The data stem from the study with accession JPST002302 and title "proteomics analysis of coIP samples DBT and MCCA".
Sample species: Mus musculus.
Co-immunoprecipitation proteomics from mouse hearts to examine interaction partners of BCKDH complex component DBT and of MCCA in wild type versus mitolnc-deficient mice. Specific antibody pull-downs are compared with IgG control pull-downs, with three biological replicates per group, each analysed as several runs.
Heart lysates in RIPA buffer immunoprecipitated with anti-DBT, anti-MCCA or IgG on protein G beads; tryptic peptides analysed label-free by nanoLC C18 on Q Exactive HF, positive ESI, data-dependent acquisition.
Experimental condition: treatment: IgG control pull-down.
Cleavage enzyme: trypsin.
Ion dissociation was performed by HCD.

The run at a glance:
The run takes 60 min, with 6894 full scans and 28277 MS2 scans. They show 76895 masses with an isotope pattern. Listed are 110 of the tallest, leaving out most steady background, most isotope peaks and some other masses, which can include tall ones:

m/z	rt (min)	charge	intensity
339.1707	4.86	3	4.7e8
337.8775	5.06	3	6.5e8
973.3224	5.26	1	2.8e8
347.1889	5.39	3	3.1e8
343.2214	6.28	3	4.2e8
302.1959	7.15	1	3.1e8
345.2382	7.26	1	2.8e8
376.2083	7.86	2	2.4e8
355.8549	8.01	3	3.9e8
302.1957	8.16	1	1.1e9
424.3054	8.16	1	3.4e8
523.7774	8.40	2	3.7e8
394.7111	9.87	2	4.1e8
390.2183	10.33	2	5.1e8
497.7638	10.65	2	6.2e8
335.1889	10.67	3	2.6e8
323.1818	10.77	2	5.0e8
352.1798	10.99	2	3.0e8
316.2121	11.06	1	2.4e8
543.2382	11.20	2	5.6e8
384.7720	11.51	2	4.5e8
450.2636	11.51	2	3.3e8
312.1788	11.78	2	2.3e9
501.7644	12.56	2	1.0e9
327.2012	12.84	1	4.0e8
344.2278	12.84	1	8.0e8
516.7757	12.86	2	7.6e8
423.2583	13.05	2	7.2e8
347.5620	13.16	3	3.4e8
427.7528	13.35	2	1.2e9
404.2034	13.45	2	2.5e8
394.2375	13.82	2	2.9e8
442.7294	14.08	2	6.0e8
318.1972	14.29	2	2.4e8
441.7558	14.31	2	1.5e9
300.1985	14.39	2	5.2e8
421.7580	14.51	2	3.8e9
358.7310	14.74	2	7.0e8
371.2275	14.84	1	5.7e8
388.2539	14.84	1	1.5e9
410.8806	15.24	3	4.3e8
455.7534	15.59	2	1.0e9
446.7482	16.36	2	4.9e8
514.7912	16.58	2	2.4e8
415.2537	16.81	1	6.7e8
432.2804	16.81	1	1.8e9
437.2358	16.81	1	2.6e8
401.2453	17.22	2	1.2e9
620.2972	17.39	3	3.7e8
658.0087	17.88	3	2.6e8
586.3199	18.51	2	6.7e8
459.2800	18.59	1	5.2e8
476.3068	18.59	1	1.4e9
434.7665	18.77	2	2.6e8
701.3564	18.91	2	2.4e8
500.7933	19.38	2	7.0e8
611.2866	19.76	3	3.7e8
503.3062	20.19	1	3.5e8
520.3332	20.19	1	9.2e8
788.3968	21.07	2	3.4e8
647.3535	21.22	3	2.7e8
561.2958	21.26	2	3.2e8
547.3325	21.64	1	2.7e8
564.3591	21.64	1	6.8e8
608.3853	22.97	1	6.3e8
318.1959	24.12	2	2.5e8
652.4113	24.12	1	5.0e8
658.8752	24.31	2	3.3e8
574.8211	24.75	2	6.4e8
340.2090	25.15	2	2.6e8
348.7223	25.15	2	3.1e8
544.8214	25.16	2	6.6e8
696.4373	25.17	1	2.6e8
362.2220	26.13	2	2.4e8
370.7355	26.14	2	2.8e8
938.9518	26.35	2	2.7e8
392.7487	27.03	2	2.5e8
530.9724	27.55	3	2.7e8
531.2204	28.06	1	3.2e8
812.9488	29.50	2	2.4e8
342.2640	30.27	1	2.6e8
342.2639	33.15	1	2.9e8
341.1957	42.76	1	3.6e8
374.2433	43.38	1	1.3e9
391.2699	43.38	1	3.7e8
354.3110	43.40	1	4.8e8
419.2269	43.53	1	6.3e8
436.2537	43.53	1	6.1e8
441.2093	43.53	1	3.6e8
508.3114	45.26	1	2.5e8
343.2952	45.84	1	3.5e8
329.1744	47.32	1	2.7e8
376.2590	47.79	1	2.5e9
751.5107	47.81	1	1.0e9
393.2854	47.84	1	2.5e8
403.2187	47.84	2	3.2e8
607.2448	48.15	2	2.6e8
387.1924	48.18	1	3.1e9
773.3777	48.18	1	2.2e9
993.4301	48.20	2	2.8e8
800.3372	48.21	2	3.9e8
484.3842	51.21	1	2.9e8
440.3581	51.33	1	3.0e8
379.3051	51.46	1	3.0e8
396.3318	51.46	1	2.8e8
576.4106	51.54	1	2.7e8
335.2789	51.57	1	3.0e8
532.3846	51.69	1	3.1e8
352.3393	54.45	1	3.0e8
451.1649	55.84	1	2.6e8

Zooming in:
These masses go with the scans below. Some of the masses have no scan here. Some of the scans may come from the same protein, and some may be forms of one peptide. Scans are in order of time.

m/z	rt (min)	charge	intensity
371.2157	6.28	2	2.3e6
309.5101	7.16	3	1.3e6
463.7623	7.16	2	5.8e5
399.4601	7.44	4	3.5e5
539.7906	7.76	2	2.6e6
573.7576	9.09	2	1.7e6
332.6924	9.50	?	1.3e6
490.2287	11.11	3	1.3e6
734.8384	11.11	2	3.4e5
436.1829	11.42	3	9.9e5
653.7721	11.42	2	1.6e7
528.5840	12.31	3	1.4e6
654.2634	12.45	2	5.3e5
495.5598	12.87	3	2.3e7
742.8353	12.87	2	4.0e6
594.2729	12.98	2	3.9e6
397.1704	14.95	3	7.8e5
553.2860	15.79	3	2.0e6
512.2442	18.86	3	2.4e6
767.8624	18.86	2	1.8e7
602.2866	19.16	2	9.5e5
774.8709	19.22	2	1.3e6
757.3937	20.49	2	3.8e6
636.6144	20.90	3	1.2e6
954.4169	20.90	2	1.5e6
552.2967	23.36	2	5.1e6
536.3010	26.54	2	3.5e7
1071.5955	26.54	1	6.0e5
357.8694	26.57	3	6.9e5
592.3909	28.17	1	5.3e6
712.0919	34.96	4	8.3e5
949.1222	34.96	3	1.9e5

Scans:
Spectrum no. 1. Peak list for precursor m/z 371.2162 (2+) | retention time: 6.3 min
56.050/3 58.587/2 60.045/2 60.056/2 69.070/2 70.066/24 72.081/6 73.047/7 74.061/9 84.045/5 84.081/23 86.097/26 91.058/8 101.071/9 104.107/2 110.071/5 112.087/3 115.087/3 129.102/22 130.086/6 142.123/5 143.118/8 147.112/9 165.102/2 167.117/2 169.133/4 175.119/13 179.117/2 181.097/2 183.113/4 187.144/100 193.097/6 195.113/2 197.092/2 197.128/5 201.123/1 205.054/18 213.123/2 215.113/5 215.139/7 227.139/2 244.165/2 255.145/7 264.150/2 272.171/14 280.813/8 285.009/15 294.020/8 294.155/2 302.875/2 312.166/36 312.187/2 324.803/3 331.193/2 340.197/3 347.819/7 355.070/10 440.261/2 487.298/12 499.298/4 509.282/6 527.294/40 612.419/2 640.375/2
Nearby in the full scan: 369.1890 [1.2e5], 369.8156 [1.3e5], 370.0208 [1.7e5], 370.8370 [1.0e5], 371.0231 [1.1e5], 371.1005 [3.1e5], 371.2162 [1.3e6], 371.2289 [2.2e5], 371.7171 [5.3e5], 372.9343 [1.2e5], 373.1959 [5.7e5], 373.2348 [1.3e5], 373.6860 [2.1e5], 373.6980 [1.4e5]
ID: TLSPAPR
Confidence: toss-up
Other candidates: TISPAPR (toss-up)
I/L variants: identical fragment masses.
Protein: Protein CBFA2T2 (Cbfa2t2, O70374)
Fragment ions for the leading candidate: 187.14 -> a2 | 527.29 -> y5 | 86.10 -> imm. L/I | 70.07 -> imm. P | 272.17 -> y2 | 175.12 -> y1 | 74.06 -> a1 | 215.14 -> b2 | 255.15 -> y2-NH3 | 509.28 -> y5-H2O | 197.13 -> b2-H2O | 183.11 -> internal LS-H2O | 112.09 -> imm. R-NH3 | 264.15 -> y5++ | 640.38 -> y6 | 60.05 -> imm. S | 440.26 -> y4 | 201.12 -> internal LS

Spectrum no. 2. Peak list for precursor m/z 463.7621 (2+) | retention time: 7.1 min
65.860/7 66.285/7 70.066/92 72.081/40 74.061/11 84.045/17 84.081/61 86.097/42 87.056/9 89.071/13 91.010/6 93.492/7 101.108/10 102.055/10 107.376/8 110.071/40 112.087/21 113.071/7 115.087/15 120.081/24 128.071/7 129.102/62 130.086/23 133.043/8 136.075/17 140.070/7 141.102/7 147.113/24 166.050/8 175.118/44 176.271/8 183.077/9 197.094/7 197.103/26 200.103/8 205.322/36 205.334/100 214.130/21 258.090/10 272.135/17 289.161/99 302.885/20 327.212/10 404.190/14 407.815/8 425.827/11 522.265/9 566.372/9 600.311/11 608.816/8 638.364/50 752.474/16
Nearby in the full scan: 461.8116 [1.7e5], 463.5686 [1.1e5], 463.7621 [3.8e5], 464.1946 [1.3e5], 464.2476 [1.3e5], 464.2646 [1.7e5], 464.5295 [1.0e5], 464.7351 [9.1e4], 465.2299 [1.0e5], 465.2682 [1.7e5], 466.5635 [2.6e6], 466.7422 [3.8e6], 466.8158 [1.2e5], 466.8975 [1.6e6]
ID: GRIPVN[Deamidated]NR
Confidence: near certain
Other candidates: none
Protein: Dihydrolipoyl dehydrogenase, mitochondrial (Dld, O08749)
Fragment ions: 289.16 -> y2 | 70.07 -> imm. P | 638.36 -> b6 | 175.12 -> y1 | 86.10 -> imm. L/I | 72.08 -> imm. V | 197.10 -> b2-NH3 | 112.09 -> imm. R-NH3 | 214.13 -> b2 | 272.14 -> y2-NH3 | 404.19 -> y3 | 600.31 -> y5 | 327.21 -> b3 | 87.06 -> imm. N

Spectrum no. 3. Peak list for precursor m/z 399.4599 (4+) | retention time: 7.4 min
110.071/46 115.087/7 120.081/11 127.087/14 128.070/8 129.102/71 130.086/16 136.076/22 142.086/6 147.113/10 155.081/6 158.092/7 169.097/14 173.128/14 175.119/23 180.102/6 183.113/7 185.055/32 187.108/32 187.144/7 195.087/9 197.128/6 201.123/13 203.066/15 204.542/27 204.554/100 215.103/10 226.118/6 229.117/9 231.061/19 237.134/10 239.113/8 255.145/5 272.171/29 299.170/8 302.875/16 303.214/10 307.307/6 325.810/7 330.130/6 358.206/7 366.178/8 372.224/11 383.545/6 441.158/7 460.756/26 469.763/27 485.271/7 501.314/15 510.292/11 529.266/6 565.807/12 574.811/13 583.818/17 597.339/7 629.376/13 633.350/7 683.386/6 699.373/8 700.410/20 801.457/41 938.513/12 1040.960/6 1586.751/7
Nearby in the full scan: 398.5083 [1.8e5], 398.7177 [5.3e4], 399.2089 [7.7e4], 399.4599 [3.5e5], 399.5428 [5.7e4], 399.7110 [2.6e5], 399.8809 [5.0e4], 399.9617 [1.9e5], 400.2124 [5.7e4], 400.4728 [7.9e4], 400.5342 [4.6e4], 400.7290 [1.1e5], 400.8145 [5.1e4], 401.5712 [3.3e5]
ID: VDDVEVHTAQTKPR
Confidence: near certain
Other candidates: none
Protein: MAb 31C6 heavy chain (HC, A0A0B6VMB2)
Fragment ions: 110.07 -> imm. H | 801.46 -> y7 | 187.11 -> a2 | 272.17 -> y2 | 469.76 -> y8++ | 460.76 -> y8-H2O++ | 175.12 -> y1 | 700.41 -> y6 | 583.82 -> y10++ | 501.31 -> y4 | 574.81 -> y10-H2O++ | 629.38 -> y5 | 938.51 -> y8 | 510.29 -> y9-H2O++ | 215.10 -> b2 | 366.18 -> internal EVH | 633.35 -> y11++ | 158.09 -> y1-NH3 | 358.21 -> internal QTK | 330.13 -> b3 | 683.39 -> y6-NH3 | 255.15 -> y2-NH3

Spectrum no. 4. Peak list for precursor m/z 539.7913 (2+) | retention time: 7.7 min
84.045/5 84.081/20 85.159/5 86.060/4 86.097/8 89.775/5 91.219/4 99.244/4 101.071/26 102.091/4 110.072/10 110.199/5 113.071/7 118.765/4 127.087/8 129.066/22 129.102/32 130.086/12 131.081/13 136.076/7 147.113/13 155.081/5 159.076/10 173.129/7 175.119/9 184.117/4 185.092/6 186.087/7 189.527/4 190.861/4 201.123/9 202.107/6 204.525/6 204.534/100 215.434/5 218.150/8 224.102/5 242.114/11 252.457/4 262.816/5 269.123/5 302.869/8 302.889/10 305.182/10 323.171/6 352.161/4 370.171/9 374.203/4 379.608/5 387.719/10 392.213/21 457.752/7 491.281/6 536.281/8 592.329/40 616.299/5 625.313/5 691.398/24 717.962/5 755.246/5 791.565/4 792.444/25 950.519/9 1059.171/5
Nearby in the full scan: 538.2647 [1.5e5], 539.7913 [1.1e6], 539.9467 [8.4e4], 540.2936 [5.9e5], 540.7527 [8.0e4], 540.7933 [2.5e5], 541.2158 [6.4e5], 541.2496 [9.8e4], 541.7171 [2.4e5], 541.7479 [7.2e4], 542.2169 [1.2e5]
ID: GAGTTVTVSSAK
Confidence: near certain
Other candidates: none
Protein: a variant or close relative of MAb 31C6 heavy chain (HC, A0A0B6VMB2)
Fragment ions: 592.33 -> y6 | 129.10 -> y1-H2O | 101.07 -> a2 | 792.44 -> y8 | 691.40 -> y7 | 129.07 -> b2 | 392.21 -> y4 | 84.08 -> imm. K-NH3 | 147.11 -> y1 | 130.09 -> y1-NH3 | 305.18 -> y3 | 387.72 -> y8-H2O++ | 201.12 -> y2-NH3 | 950.52 -> y10 | 370.17 -> b5-H2O | 218.15 -> y2 | 186.09 -> b3 | 491.28 -> y5 | 269.12 -> b4-H2O | 374.20 -> y4-H2O

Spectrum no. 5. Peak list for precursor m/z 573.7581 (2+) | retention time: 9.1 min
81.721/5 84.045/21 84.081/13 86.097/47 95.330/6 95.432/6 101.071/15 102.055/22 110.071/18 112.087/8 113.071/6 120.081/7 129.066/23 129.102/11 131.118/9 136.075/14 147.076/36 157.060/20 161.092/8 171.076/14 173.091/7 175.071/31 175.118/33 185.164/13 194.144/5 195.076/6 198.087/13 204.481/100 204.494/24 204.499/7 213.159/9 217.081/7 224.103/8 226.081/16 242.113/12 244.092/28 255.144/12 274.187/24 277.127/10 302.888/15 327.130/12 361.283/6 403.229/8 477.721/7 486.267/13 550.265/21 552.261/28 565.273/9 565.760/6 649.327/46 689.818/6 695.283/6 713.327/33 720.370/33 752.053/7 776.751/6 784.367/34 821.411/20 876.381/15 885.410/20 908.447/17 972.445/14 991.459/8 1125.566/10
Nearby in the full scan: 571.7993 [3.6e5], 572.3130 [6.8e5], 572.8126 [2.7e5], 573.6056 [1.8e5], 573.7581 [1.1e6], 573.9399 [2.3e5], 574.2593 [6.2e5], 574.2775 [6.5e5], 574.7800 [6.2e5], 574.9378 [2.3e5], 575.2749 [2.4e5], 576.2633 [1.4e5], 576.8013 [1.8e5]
ID: SSSTAYM[Oxidation]DLR
Confidence: near certain
Other candidates: none
Protein: a variant or close relative of MAb 31C6 heavy chain (HC, A0A0B6VMB2)
Fragment ions: 86.10 -> imm. L/I | 649.33 -> y5-CH4SO | 147.08 -> a2 | 784.37 -> y6 | 175.12 -> y1 | 713.33 -> y5 | 720.37 -> y6-CH4SO | 175.07 -> b2 | 244.09 -> b3-H2O | 550.27 -> y4 | 157.06 -> b2-H2O | 821.41 -> y7-CH4SO | 885.41 -> y7 | 908.45 -> y8-CH4SO | 972.45 -> y8 | 136.08 -> imm. Y | 486.27 -> y4-CH4SO | 112.09 -> imm. R-NH3 | 403.23 -> y3 | 477.72 -> y8-H2O++

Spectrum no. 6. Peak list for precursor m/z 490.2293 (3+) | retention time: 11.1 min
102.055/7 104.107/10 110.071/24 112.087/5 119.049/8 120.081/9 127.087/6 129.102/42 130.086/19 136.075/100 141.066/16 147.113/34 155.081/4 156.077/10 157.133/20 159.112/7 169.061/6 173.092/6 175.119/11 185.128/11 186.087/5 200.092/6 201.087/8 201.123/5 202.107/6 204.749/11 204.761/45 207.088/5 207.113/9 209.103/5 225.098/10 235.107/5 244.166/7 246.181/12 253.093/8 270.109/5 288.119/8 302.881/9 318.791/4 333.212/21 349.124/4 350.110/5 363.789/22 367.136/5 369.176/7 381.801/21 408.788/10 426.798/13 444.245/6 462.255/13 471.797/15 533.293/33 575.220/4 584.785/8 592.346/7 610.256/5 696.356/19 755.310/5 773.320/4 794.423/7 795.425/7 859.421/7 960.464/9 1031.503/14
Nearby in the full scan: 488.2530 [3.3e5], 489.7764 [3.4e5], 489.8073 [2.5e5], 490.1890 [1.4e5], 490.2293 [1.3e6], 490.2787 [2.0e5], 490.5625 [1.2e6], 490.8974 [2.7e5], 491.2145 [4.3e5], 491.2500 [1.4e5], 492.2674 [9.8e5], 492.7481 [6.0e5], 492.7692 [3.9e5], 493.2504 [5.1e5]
ID: ANN[Deamidated]HATYYAESVK
Confidence: very likely
Other candidates: AN[Deamidated]NHATYYAESVK (long shot)
The peaks do not settle the modification site.
Protein: Immunoglobulin heavy variable 6-6 (Ighv6-6, A0A075B5T3)
Fragment ions for the leading candidate: 136.08 -> imm. Y | 129.10 -> y1-H2O | 147.11 -> y1 | 533.29 -> y5 | 110.07 -> imm. H | 333.21 -> y3 | 130.09 -> y1-NH3 | 696.36 -> y6 | 1031.50 -> y9 | 462.26 -> y4 | 246.18 -> y2 | 225.10 -> internal N[Deamidated]H-CO | 960.46 -> y8 | 207.11 -> internal YA-CO | 288.12 -> internal AES | 253.09 -> internal N[Deamidated]H | 201.09 -> internal AE | 584.79 -> y10++ | 859.42 -> y7 | 102.06 -> imm. E | 173.09 -> internal AT | 444.25 -> y4-H2O | 169.06 -> b2-NH3 | 610.26 -> b6 | 270.11 -> internal AES-H2O | 367.14 -> internal NN[Deamidated]H | 186.09 -> b2 | 209.10 -> internal HA | 755.31 -> b7-H2O | 235.11 -> internal YA | 773.32 -> b7 | 155.08 -> internal AT-H2O

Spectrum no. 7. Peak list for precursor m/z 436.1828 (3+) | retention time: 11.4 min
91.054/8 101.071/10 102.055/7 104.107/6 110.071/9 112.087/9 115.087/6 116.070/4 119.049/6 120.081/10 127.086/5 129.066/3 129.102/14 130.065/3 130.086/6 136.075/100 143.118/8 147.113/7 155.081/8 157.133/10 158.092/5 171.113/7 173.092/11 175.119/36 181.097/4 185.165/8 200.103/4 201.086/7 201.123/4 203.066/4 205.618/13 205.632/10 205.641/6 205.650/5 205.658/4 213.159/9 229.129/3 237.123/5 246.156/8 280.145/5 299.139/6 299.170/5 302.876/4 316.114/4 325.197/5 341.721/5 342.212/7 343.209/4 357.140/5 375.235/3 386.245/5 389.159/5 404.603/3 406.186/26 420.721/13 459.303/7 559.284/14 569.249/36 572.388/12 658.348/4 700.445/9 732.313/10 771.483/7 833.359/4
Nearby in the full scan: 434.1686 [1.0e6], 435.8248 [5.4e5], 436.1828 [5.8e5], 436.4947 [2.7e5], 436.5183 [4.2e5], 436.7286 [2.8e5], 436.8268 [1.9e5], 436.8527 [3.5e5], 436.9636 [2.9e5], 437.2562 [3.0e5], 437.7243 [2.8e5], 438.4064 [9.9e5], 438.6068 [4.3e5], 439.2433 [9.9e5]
ID: AEDSATYYC[Carbamidomethyl]AR
Confidence: near certain
Other candidates: none
Protein: a variant or close relative of MAb 31C6 heavy chain (HC, A0A0B6VMB2)
Fragment ions: 136.08 -> imm. Y | 569.25 -> y4 | 175.12 -> y1 | 406.19 -> y3 | 173.09 -> a2 | 732.31 -> y5 | 112.09 -> imm. R-NH3 | 246.16 -> y2 | 201.09 -> b2 | 102.06 -> imm. E | 158.09 -> y1-NH3 | 389.16 -> y3-NH3 | 316.11 -> b3 | 203.07 -> internal DS | 833.36 -> y6 | 229.13 -> y2-NH3

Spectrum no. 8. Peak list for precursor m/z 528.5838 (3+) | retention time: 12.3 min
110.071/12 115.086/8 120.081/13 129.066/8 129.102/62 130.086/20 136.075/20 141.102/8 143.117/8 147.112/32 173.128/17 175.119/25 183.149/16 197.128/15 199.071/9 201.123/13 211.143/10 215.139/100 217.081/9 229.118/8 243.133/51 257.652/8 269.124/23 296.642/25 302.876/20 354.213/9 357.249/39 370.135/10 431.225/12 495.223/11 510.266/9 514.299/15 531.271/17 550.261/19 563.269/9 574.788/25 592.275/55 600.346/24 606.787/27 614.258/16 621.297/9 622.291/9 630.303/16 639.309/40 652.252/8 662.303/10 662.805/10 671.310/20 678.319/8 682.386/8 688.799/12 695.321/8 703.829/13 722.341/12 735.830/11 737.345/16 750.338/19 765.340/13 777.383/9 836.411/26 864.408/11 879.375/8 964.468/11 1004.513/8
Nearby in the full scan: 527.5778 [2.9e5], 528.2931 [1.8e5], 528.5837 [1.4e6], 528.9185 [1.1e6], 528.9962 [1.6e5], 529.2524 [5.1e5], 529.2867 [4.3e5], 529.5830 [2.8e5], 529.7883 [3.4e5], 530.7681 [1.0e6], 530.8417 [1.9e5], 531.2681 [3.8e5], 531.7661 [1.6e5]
ID: no peptide assigned

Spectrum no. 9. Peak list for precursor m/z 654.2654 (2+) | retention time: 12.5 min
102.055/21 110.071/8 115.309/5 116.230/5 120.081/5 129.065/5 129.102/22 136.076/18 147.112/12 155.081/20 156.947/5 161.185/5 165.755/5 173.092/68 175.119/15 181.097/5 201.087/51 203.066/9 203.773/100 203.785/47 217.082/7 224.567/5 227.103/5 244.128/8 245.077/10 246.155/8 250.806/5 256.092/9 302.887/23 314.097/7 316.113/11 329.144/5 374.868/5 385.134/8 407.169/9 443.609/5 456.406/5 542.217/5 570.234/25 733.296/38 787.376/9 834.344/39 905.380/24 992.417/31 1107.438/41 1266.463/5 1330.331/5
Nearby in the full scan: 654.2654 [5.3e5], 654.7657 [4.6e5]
ID: no reliable match

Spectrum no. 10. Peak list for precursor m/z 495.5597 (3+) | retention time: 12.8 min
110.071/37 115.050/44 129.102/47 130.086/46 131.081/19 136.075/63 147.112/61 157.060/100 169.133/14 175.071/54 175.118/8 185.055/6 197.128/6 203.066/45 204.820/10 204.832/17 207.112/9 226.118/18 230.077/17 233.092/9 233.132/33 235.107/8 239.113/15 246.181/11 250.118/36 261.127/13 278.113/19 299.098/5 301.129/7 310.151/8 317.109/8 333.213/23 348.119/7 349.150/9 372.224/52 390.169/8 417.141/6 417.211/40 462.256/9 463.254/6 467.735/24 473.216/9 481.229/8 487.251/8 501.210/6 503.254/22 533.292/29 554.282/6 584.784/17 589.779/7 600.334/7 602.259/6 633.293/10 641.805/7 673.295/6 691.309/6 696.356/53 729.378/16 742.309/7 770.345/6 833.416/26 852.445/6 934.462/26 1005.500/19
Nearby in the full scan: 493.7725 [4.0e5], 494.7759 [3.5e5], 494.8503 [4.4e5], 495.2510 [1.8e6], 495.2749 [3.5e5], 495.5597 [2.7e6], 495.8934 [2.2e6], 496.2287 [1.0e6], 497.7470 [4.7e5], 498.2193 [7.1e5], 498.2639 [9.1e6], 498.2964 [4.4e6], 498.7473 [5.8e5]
ID: SDNYATHYAESVK
Confidence: near certain
Other candidates: none
Protein: Igh protein (Igh, Q6PIP8)
Fragment ions: 136.08 -> imm. Y | 147.11 -> y1 | 175.07 -> a2 | 696.36 -> y6 | 129.10 -> y1-H2O | 130.09 -> y1-NH3 | 203.07 -> b2 | 417.21 -> y7++ | 110.07 -> imm. H | 250.12 -> internal NY-CO | 533.29 -> y5 | 833.42 -> y7 | 934.46 -> y8 | 467.74 -> y8++ | 333.21 -> y3 | 503.25 -> y9++ | 1005.50 -> y9 | 278.11 -> internal NY | 230.08 -> internal DN | 584.78 -> y10++ | 239.11 -> internal TH | 246.18 -> y2 | 633.29 -> y11-NH3++ | 473.22 -> internal YATH | 349.15 -> internal NYA | 462.26 -> y4 | 207.11 -> internal YA-CO | 317.11 -> b3 | 310.15 -> internal ATH | 235.11 -> internal YA | 641.81 -> y11++ | 301.13 -> internal HY | 501.21 -> internal HYAE | 185.06 -> b2-H2O | 299.10 -> b3-H2O

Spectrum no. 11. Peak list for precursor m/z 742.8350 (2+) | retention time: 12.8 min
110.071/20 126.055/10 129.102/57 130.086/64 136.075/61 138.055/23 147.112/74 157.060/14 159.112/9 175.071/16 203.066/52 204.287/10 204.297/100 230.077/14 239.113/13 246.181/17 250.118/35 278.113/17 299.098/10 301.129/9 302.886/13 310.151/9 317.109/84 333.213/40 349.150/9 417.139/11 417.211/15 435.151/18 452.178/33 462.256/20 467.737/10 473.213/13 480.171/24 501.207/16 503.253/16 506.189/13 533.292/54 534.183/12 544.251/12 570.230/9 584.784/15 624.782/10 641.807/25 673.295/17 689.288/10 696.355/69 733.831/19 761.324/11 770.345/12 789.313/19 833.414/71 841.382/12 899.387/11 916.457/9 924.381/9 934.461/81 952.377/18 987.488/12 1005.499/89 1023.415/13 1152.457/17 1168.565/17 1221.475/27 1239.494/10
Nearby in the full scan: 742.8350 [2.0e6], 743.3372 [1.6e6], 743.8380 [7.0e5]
The same neutral mass as scan 10, in a different charge state and at about the same time. The peaks in common include scan 10's y7, y7++, y8, y8++, y9, y9++, y10++ and y11++.
ID: SDNYATHYAESVK
Confidence: near certain
Other candidates: none
Protein: Igh protein (Igh, Q6PIP8)
Fragment ions: 1005.50 -> y9 | 317.11 -> b3 | 934.46 -> y8 | 147.11 -> y1 | 833.41 -> y7 | 696.36 -> y6 | 130.09 -> y1-NH3 | 136.08 -> imm. Y | 129.10 -> y1-H2O | 533.29 -> y5 | 203.07 -> b2 | 333.21 -> y3 | 250.12 -> internal NY-CO | 452.18 -> a4 | 1221.48 -> b11-H2O | 641.81 -> y11++ | 480.17 -> b4 | 462.26 -> y4 | 110.07 -> imm. H | 733.83 -> p-H2O++ | 789.31 -> b7 | 952.38 -> b8 | 1168.57 -> y10 | 1152.46 -> b10 | 246.18 -> y2 | 278.11 -> internal NY | 175.07 -> a2 | 503.25 -> y9++ | 501.21 -> internal HYAE | 417.21 -> y7++ | 584.78 -> y10++ | 230.08 -> internal DN | 239.11 -> internal TH | 473.21 -> internal YATH | 1023.42 -> b9 | 987.49 -> y9-H2O | 534.18 -> b5-NH3 | 761.32 -> a7 | 1239.49 -> b11 | 299.10 -> b3-H2O | 467.74 -> y8++ | 349.15 -> internal NYA | 310.15 -> internal ATH | 301.13 -> internal HY | 924.38 -> a8 | 916.46 -> y8-H2O

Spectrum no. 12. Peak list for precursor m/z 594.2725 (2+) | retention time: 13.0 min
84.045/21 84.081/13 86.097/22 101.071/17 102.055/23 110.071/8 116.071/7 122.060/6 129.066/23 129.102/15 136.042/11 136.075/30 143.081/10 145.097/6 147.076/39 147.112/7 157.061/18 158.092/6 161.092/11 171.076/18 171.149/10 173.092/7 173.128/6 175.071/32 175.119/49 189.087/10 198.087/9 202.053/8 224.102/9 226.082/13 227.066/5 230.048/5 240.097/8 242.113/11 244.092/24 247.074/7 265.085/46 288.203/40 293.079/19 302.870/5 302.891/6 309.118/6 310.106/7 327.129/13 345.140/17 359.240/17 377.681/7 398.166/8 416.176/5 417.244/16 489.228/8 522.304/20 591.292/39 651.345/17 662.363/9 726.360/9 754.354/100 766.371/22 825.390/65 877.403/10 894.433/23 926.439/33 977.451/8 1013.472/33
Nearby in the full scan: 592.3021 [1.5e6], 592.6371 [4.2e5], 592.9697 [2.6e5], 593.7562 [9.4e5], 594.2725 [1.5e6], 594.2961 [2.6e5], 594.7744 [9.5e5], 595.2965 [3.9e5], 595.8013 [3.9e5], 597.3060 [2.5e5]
Relative to scan 5, the neutral mass is about 41.03 Da heavier. Recurring here: scan 5's b2 and y1. Moved by the same mass: that scan's y4 to 591.29, y5 to 754.35, y6 to 825.39, y7 to 926.44, y8 to 1013.47.
ID: SSSTAYM[Carbamidomethyl]DLR
Confidence: likely
Other candidates: SSSTAYMD[Carbamidomethyl]LR (long shot)
The peaks do not settle the modification site.
Protein: a variant or close relative of MAb 31C6 heavy chain (HC, A0A0B6VMB2), if the peptide is right
Fragment ions for the leading candidate: 754.35 -> y5 | 825.39 -> y6 | 175.12 -> y1 | 288.20 -> y2 | 591.29 -> y4 | 147.08 -> a2 | 1013.47 -> y8 | 926.44 -> y7 | 175.07 -> b2 | 136.08 -> imm. Y | 244.09 -> b3-H2O | 86.10 -> imm. L/I | 157.06 -> b2-H2O | 171.08 -> internal ST-H2O | 345.14 -> b4-H2O | 161.09 -> internal ST-CO | 189.09 -> internal ST | 377.68 -> y5++ | 173.09 -> internal TA | 145.10 -> internal TA-CO | 158.09 -> y1-NH3 | 416.18 -> b5-H2O

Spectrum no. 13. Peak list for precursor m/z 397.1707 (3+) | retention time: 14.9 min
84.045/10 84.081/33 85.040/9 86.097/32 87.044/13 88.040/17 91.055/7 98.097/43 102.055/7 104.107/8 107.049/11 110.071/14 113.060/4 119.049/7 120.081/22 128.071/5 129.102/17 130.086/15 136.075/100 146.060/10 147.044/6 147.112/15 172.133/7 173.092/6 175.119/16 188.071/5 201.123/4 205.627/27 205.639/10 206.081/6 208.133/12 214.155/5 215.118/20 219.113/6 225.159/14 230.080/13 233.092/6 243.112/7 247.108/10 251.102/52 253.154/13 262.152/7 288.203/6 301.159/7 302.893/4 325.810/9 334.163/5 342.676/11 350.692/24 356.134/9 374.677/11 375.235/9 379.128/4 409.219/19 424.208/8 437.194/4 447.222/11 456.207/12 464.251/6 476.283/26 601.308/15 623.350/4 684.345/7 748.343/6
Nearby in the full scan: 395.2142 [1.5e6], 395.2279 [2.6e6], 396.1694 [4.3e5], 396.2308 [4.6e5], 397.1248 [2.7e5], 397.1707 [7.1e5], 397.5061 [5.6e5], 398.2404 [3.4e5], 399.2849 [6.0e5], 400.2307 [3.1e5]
ID: DYYM[Oxidation]HW[Dioxidation]VK
Confidence: likely
Other candidates: none
Protein: Igh protein (Igh, Q6PJA7), if the peptide is right
Fragment ions: 136.08 -> imm. Y | 251.10 -> a2 | 84.08 -> imm. K-NH3 | 129.10 -> y1-H2O | 88.04 -> a1 | 147.11 -> y1 | 130.09 -> y1-NH3 | 601.31 -> y4 | 110.07 -> imm. H | 456.21 -> y6++ | 342.68 -> y5-CH4SO++ | 374.68 -> y5++ | 447.22 -> y3-NH3 | 424.21 -> y6-CH4SO++ | 301.16 -> y4++ | 684.35 -> y5-CH4SO | 464.25 -> y3 | 748.34 -> y5

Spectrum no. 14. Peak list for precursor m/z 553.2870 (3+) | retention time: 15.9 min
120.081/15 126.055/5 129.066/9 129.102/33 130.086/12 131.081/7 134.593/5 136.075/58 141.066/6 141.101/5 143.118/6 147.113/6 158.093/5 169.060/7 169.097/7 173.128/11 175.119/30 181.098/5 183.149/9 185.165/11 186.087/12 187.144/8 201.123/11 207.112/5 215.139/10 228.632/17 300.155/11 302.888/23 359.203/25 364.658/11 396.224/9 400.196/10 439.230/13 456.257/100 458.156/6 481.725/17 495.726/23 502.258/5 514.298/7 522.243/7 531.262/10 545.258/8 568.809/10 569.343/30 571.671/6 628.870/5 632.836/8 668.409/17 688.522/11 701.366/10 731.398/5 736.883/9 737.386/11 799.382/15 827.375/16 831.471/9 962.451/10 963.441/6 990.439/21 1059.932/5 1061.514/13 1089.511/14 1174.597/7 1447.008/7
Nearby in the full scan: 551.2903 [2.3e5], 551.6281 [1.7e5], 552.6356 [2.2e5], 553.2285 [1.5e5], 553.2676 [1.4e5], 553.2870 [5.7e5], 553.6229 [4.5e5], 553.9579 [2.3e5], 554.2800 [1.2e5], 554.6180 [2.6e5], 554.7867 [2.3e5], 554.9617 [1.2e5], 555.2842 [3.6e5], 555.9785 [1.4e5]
ID: GKKAQMC[Carbamidomethyl]ADVLPSPR
Confidence: very likely
Other candidates: none
Protein: DNA topoisomerase 2-alpha (Top2a, Q01320)
Fragment ions: 456.26 -> y4 | 175.12 -> y1 | 569.34 -> y5 | 359.20 -> y3 | 495.73 -> b9++ | 990.44 -> b9 | 228.63 -> y4++ | 668.41 -> y6 | 1089.51 -> b10 | 439.23 -> y4-NH3 | 737.39 -> y13++ M+1 | 962.45 -> a9 | 736.88 -> y13++ | 545.26 -> b10++ | 169.10 -> b2-NH3 | 158.09 -> y1-NH3

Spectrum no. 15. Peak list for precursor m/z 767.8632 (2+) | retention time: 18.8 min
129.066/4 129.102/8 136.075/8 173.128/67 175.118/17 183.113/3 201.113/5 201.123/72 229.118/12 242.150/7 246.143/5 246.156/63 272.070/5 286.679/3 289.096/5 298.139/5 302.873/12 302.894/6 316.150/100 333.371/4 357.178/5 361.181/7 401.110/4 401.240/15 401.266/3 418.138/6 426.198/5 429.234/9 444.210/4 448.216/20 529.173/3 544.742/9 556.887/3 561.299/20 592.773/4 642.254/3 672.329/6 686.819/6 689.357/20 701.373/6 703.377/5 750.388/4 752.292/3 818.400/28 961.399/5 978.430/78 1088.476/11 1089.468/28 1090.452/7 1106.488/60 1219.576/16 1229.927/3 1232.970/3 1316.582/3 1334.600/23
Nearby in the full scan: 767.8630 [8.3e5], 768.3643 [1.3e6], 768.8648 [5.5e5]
ID: SLDIQC[Carbamidomethyl]EQLSDAR
Confidence: near certain
Other candidates: none
Protein: Ribonuclease inhibitor (Rnh1, Q91VI7)
Fragment ions: 316.15 -> b3 | 978.43 -> y8 | 201.12 -> b2 | 173.13 -> a2 | 246.16 -> y2 | 1106.49 -> y9 | 818.40 -> y7 | 1089.47 -> y9-NH3 | 1334.60 -> y11 | 689.36 -> y6 | 561.30 -> y5 | 448.22 -> y4 | 175.12 -> y1 | 1219.58 -> y10 | 401.24 -> a4 | 229.12 -> internal LD | 1088.48 -> y9-H2O | 544.74 -> y9-H2O++ | 429.23 -> b4 | 361.18 -> y3 | 242.15 -> internal IQ | 418.14 -> internal QC[Carbamidomethyl]E | 672.33 -> y6-NH3 | 298.14 -> b3-H2O | 289.10 -> internal QC[Carbamidomethyl] | 961.40 -> y8-NH3 | 357.18 -> internal DIQ | 444.21 -> internal QLSD | 1316.58 -> y11-H2O | 183.11 -> b2-H2O

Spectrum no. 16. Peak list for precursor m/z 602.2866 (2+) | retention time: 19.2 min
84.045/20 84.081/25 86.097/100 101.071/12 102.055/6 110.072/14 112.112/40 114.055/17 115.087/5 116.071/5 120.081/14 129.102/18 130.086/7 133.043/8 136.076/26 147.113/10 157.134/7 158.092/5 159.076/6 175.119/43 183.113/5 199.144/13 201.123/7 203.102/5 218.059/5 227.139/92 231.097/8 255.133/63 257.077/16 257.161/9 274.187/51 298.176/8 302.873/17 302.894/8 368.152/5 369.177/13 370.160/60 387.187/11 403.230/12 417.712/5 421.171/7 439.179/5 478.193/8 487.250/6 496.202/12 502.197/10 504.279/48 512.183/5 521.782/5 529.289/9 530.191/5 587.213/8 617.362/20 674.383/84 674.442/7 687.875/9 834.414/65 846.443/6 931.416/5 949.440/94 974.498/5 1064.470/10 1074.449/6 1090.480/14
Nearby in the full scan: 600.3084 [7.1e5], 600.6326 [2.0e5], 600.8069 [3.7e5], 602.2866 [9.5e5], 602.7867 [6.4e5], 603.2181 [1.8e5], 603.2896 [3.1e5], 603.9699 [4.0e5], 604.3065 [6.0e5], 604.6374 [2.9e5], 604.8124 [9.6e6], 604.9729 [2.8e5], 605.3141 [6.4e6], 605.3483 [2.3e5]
ID: [Delta:H(2)C(2)]-LDDC[Carbamidomethyl]GLTEVR
Confidence: very likely
Other candidates: none
Protein: Ribonuclease inhibitor (Rnh1, Q91VI7)
Fragment ions: 86.10 -> imm. L/I | 949.44 -> y8 | 227.14 -> a2 | 674.38 -> y6 | 834.41 -> y7 | 255.13 -> b2 | 370.16 -> b3 | 274.19 -> y2 | 504.28 -> y4 | 175.12 -> y1 | 112.11 -> a1 | 617.36 -> y5 | 84.05 -> imm. E-H2O | 403.23 -> y3 | 502.20 -> a4 | 1064.47 -> y9 | 257.16 -> y2-NH3 | 231.10 -> internal TE | 587.21 -> b5 | 133.04 -> imm. C(cam) | 102.06 -> imm. E | 487.25 -> y4-NH3 | 158.09 -> y1-NH3 | 512.18 -> b4-H2O | 417.71 -> y7++ | 203.10 -> internal TE-CO | 530.19 -> b4 | 218.06 -> internal C[Carbamidomethyl]G

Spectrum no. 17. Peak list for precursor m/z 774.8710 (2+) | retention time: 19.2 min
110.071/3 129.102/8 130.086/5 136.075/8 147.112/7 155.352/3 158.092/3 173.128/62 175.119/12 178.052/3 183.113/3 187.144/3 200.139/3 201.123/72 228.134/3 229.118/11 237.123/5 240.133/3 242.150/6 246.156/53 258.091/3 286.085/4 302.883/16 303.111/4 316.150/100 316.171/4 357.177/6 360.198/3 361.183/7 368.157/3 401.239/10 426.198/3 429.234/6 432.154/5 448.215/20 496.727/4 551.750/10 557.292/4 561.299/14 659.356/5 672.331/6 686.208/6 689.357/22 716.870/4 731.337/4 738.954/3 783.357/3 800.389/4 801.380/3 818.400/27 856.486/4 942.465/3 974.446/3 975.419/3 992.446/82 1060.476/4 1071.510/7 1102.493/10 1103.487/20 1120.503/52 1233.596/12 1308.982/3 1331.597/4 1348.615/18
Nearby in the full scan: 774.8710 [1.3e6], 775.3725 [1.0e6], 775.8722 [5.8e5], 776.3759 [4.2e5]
Against scan 15, this peptide measures about 14.02 Da heavier. Shared peaks include that scan's b4, y1, y2, y3, y4, y5, y6 and y7. Moved by the same mass: scan 15's y8 to 992.45, y9 to 1120.50, y10 to 1233.60, y11 to 1348.62.
ID: SLDIQC[Propionamide]EQLSDAR
Confidence: very likely
Other candidates: none
Protein: Ribonuclease inhibitor (Rnh1, Q91VI7)
Fragment ions: 316.15 -> b3 | 992.45 -> y8 | 201.12 -> b2 | 173.13 -> a2 | 246.16 -> y2 | 1120.50 -> y9 | 818.40 -> y7 | 689.36 -> y6 | 448.22 -> y4 | 1103.49 -> y9-NH3 | 1348.62 -> y11 | 561.30 -> y5 | 175.12 -> y1 | 1233.60 -> y10 | 229.12 -> internal LD | 1102.49 -> y9-H2O | 401.24 -> a4 | 551.75 -> y9-H2O++ | 361.18 -> y3 | 357.18 -> internal DIQ | 429.23 -> b4 | 242.15 -> internal IQ | 672.33 -> y6-NH3 | 432.15 -> internal QC[Propionamide]E | 800.39 -> y7-H2O | 1331.60 -> y11-NH3 | 303.11 -> internal QC[Propionamide] | 731.34 -> b6 | 557.29 -> b5 | 496.73 -> y8++ | 975.42 -> y8-NH3 | 183.11 -> b2-H2O | 801.38 -> y7-NH3 | 158.09 -> y1-NH3

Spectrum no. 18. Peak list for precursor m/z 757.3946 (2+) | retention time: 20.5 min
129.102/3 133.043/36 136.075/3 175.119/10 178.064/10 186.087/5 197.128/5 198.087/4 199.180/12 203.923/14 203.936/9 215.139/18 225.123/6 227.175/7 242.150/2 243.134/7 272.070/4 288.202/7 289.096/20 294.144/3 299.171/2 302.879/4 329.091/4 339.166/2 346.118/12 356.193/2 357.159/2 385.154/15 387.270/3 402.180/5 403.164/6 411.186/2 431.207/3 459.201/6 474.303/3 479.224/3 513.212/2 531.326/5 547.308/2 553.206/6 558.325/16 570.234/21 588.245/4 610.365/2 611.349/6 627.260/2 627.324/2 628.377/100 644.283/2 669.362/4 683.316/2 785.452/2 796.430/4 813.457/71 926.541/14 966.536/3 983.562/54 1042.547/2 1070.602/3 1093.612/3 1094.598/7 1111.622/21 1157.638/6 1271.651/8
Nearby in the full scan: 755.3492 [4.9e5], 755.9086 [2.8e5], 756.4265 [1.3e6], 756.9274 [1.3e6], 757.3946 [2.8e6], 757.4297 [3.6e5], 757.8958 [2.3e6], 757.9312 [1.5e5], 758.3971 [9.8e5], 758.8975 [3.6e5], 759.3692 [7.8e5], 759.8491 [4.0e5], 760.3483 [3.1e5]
ID: DTWQGLYKDFLK
Confidence: very likely
Other candidates: none
Protein: Speedy/RINGO cell cycle regulator family, member E4C (Spdye4c, I6XKQ3)
Fragment ions: 813.46 -> y6 | 983.56 -> y8 | 1111.62 -> y9 | 570.23 -> b5-H2O | 385.15 -> b3-H2O | 926.54 -> y7 | 1094.60 -> y9-NH3 | 403.16 -> b3 | 588.25 -> b5 | 796.43 -> y6-NH3 | 966.54 -> y8-NH3 | 136.08 -> imm. Y | 1093.61 -> y9-H2O | 129.10 -> y1-H2O | 547.31 -> y9-H2O++ | 683.32 -> b6-H2O | 513.21 -> b4-H2O

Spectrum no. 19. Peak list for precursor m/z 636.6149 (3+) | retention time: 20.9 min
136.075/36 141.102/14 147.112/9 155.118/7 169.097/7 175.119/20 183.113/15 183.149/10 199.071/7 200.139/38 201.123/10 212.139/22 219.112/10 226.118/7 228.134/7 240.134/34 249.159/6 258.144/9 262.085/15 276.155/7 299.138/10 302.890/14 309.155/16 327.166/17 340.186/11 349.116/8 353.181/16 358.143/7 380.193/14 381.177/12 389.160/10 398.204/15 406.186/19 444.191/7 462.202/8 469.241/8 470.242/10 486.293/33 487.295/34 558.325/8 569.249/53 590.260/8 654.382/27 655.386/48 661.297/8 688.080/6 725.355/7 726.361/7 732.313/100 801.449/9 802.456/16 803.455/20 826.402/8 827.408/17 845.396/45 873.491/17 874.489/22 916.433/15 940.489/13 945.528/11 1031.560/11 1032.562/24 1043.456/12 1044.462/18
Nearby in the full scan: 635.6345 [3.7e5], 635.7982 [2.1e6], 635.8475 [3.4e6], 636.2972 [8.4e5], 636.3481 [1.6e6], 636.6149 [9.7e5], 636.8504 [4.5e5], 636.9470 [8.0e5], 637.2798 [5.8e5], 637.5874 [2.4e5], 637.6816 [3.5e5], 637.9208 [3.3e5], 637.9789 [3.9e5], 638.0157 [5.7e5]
ID: M[Oxidation]NSLQADDTAIYYC[Carbamidomethyl]AR
Confidence: near certain
Other candidates: none
Protein: Immunoglobulin heavy variable 2-2 (Ighv2-2, A0A075B5P8)
Fragment ions: 732.31 -> y5 | 569.25 -> y4 | 845.40 -> y6 | 136.08 -> imm. Y | 175.12 -> y1 | 406.19 -> y3 | 916.43 -> y7 | 262.09 -> b2 | 398.20 -> b4-CH4SO | 389.16 -> y3-NH3 | 349.12 -> b3 | 661.30 -> b6 | 462.20 -> b4 | 590.26 -> b5 | 444.19 -> b4-H2O | 358.14 -> y5-NH3++

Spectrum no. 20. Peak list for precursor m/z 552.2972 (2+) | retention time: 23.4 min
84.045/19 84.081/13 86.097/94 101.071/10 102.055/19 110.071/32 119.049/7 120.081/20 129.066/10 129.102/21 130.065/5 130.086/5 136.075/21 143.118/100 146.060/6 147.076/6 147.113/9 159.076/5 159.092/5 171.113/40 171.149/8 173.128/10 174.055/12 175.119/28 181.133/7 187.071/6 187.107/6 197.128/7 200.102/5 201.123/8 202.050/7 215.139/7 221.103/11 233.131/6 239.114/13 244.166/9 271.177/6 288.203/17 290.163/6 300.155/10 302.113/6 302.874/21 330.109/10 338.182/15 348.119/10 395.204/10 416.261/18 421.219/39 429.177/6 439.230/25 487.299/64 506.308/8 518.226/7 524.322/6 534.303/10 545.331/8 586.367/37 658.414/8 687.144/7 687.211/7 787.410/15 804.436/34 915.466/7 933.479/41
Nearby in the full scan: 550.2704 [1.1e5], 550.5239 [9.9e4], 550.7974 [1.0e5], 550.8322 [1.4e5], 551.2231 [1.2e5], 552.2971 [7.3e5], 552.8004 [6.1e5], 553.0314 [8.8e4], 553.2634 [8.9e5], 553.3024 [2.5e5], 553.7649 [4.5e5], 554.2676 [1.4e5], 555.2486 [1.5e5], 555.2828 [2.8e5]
ID: GLEW[Dioxidation]VAQIR
Confidence: very likely
Other candidates: none
Protein: Igh protein (Igh, Q6PIP8)
Fragment ions: 143.12 -> a2 | 86.10 -> imm. L/I | 487.30 -> y4 | 933.48 -> y7 | 171.11 -> b2 | 586.37 -> y5 | 804.44 -> y6 | 175.12 -> y1 | 102.06 -> imm. E | 84.05 -> imm. E-H2O | 416.26 -> y3 | 288.20 -> y2 | 787.41 -> y6-NH3 | 330.11 -> internal EW[Dioxidation]-H2O | 300.16 -> b3 | 348.12 -> internal EW[Dioxidation] | 101.07 -> imm. Q | 518.23 -> b4 | 915.47 -> y7-H2O | 271.18 -> y2-NH3 | 159.09 -> imm. W | 200.10 -> internal AQ

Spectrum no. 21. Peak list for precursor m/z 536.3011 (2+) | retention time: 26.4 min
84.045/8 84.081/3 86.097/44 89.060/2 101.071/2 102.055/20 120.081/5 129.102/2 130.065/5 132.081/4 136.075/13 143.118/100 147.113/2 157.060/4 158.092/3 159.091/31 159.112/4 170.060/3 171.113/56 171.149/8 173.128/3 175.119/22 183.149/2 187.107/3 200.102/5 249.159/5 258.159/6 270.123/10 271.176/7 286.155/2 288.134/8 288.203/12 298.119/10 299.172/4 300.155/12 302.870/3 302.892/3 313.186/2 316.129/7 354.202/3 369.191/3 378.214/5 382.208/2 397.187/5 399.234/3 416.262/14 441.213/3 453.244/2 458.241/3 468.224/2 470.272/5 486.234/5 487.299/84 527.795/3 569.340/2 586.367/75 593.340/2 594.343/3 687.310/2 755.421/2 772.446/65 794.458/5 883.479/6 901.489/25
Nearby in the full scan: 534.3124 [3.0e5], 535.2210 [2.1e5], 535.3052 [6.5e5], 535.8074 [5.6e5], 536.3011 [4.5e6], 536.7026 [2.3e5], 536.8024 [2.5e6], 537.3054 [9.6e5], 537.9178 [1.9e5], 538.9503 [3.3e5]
Relative to scan 20, this peptide measures about 31.99 Da lighter. Recurring here: scan 20's b2, b3, y1, y2, y3, y4 and y5. Moved by the same mass: that scan's b4 to 486.23, y6 to 772.45, y7 to 901.49.
ID: GLEWVAQIR
Confidence: near certain
Other candidates: none
Protein: Igh protein (Igh, Q6PIP8)
Fragment ions: 143.12 -> a2 | 487.30 -> y4 | 586.37 -> y5 | 772.45 -> y6 | 171.11 -> b2 | 86.10 -> imm. L/I | 159.09 -> imm. W | 901.49 -> y7 | 175.12 -> y1 | 102.06 -> imm. E | 416.26 -> y3 | 300.16 -> b3 | 288.20 -> y2 | 298.12 -> internal EW-H2O | 84.05 -> imm. E-H2O | 288.13 -> internal EW-CO | 316.13 -> internal EW | 271.18 -> y2-NH3 | 883.48 -> y7-H2O | 258.16 -> internal WV-CO | 200.10 -> internal AQ | 486.23 -> b4 | 470.27 -> y4-NH3 | 378.21 -> y6-NH3++ | 299.17 -> internal VAQ | 158.09 -> y1-NH3 | 458.24 -> a4 | 399.23 -> y3-NH3 | 286.16 -> internal WV | 755.42 -> y6-NH3 | 101.07 -> imm. Q | 569.34 -> y5-NH3 | 468.22 -> b4-H2O | 313.19 -> internal AQI

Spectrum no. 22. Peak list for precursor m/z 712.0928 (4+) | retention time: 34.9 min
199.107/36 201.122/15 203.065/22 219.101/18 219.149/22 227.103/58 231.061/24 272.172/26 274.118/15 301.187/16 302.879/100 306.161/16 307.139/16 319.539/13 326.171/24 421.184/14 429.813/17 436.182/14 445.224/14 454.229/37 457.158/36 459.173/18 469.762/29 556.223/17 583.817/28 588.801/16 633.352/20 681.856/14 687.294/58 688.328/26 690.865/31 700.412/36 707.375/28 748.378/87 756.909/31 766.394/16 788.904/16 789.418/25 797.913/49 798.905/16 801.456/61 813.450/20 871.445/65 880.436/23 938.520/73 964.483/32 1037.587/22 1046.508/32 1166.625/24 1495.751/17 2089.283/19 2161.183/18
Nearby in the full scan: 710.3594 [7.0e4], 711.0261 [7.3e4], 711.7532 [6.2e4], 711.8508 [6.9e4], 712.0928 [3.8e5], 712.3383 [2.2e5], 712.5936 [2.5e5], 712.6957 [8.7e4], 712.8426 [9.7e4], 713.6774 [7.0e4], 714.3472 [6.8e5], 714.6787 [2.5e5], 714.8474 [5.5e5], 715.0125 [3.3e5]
Against scan 3, this peptide measures about 1250.53 Da heavier. The peaks in common include scan 3's y2, y6, y7, y8, y8++, y10++ and y11++.
ID: DDPEVQFSWFVDDVEVHTAQTKPR
Confidence: near certain
Other candidates: none
Protein: MAb 31C6 heavy chain (HC, A0A0B6VMB2)
Fragment ions: 748.38 -> y13++ | 938.52 -> y8 | 871.45 -> y15++ | 801.46 -> y7 | 227.10 -> internal PE | 797.91 -> y14++ | 454.23 -> internal PEVQ | 700.41 -> y6 | 457.16 -> b4 | 199.11 -> internal PE-CO | 964.48 -> y16++ | 690.87 -> y12++ | 469.76 -> y8++ | 583.82 -> y10++ | 272.17 -> y2 | 688.33 -> internal PEVQFS | 1166.63 -> y10 | 231.06 -> b2 | 326.17 -> internal PEV | 1037.59 -> y9 | 203.07 -> a2 | 633.35 -> y11++ | 459.17 -> internal DDVE | 556.22 -> b5 | 1495.75 -> y13 | 788.90 -> y14-H2O++ | 274.12 -> internal SW | 421.18 -> internal FSW | 681.86 -> y12-H2O++

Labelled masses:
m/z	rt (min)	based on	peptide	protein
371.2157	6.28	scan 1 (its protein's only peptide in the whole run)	TLSPAPR (I or L uncertain)	Cbfa2t2 (rests on one peptide)
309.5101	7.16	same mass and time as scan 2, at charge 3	GRIPVN[Deamidated]NR	Dld
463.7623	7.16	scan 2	GRIPVN[Deamidated]NR	Dld
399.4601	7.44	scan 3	VDDVEVHTAQTKPR	MAb 31C6 heavy chain (A0A0B6VMB2)
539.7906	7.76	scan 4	GAGTTVTVSSAK	a variant or close relative of MAb 31C6 heavy chain (A0A0B6VMB2)
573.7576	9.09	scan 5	SSSTAYM[Oxidation]DLR	a variant or close relative of MAb 31C6 heavy chain (A0A0B6VMB2)
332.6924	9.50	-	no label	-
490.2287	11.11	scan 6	ANN[Deamidated]HATYYAESVK (site uncertain)	Ighv6-6
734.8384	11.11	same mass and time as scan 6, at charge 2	ANN[Deamidated]HATYYAESVK (site uncertain)	Ighv6-6
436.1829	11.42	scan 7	AEDSATYYC[Carbamidomethyl]AR	a variant or close relative of MAb 31C6 heavy chain (A0A0B6VMB2)
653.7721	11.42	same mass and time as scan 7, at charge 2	AEDSATYYC[Carbamidomethyl]AR	a variant or close relative of MAb 31C6 heavy chain (A0A0B6VMB2)
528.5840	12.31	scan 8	no label	-
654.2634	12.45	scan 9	no label	-
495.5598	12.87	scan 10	SDNYATHYAESVK	Igh
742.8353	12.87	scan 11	SDNYATHYAESVK	Igh
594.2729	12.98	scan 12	SSSTAYM[Carbamidomethyl]DLR (uncertain)	a variant or close relative of MAb 31C6 heavy chain (A0A0B6VMB2), if the peptide is right
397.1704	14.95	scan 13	DYYM[Oxidation]HW[Dioxidation]VK (uncertain)	Igh, if the peptide is right
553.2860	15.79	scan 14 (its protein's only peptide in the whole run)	GKKAQMC[Carbamidomethyl]ADVLPSPR	Top2a (rests on one peptide)
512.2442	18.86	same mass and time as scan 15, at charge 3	SLDIQC[Carbamidomethyl]EQLSDAR	Rnh1
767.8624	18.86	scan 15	SLDIQC[Carbamidomethyl]EQLSDAR	Rnh1
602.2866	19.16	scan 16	[Delta:H(2)C(2)]-LDDC[Carbamidomethyl]GLTEVR	Rnh1
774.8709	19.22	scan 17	SLDIQC[Propionamide]EQLSDAR	Rnh1
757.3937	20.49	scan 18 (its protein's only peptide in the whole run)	DTWQGLYKDFLK	Spdye4c (rests on one peptide)
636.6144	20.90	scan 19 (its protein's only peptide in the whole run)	M[Oxidation]NSLQADDTAIYYC[Carbamidomethyl]AR	Ighv2-2 (rests on one peptide)
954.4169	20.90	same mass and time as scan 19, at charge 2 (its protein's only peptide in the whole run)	M[Oxidation]NSLQADDTAIYYC[Carbamidomethyl]AR	Ighv2-2 (rests on one peptide)
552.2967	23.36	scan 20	GLEW[Dioxidation]VAQIR	Igh
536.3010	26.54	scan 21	GLEWVAQIR	Igh
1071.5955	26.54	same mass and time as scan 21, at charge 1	GLEWVAQIR	Igh
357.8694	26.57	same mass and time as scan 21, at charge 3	GLEWVAQIR	Igh
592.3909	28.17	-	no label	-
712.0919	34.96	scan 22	DDPEVQFSWFVDDVEVHTAQTKPR	MAb 31C6 heavy chain (A0A0B6VMB2)
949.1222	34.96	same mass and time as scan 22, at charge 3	DDPEVQFSWFVDDVEVHTAQTKPR	MAb 31C6 heavy chain (A0A0B6VMB2)

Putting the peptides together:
- Scans 3, 4, 5, 7 and 22: 5 peptides of MAb 31C6 heavy chain (HC, A0A0B6VMB2) or of its close relatives. Scan 12 may belong here too.
- Scans 10, 11, 20 and 21: 2 peptides of Igh protein (Igh, Q6PIP8). These scans cover residues 63-71 and 74-86 of its 464 residues.
- Scans 15, 16 and 17: 2 peptides of Ribonuclease inhibitor (Rnh1, Q91VI7). These scans cover residues 2-14 and 30-39 of its 456 residues.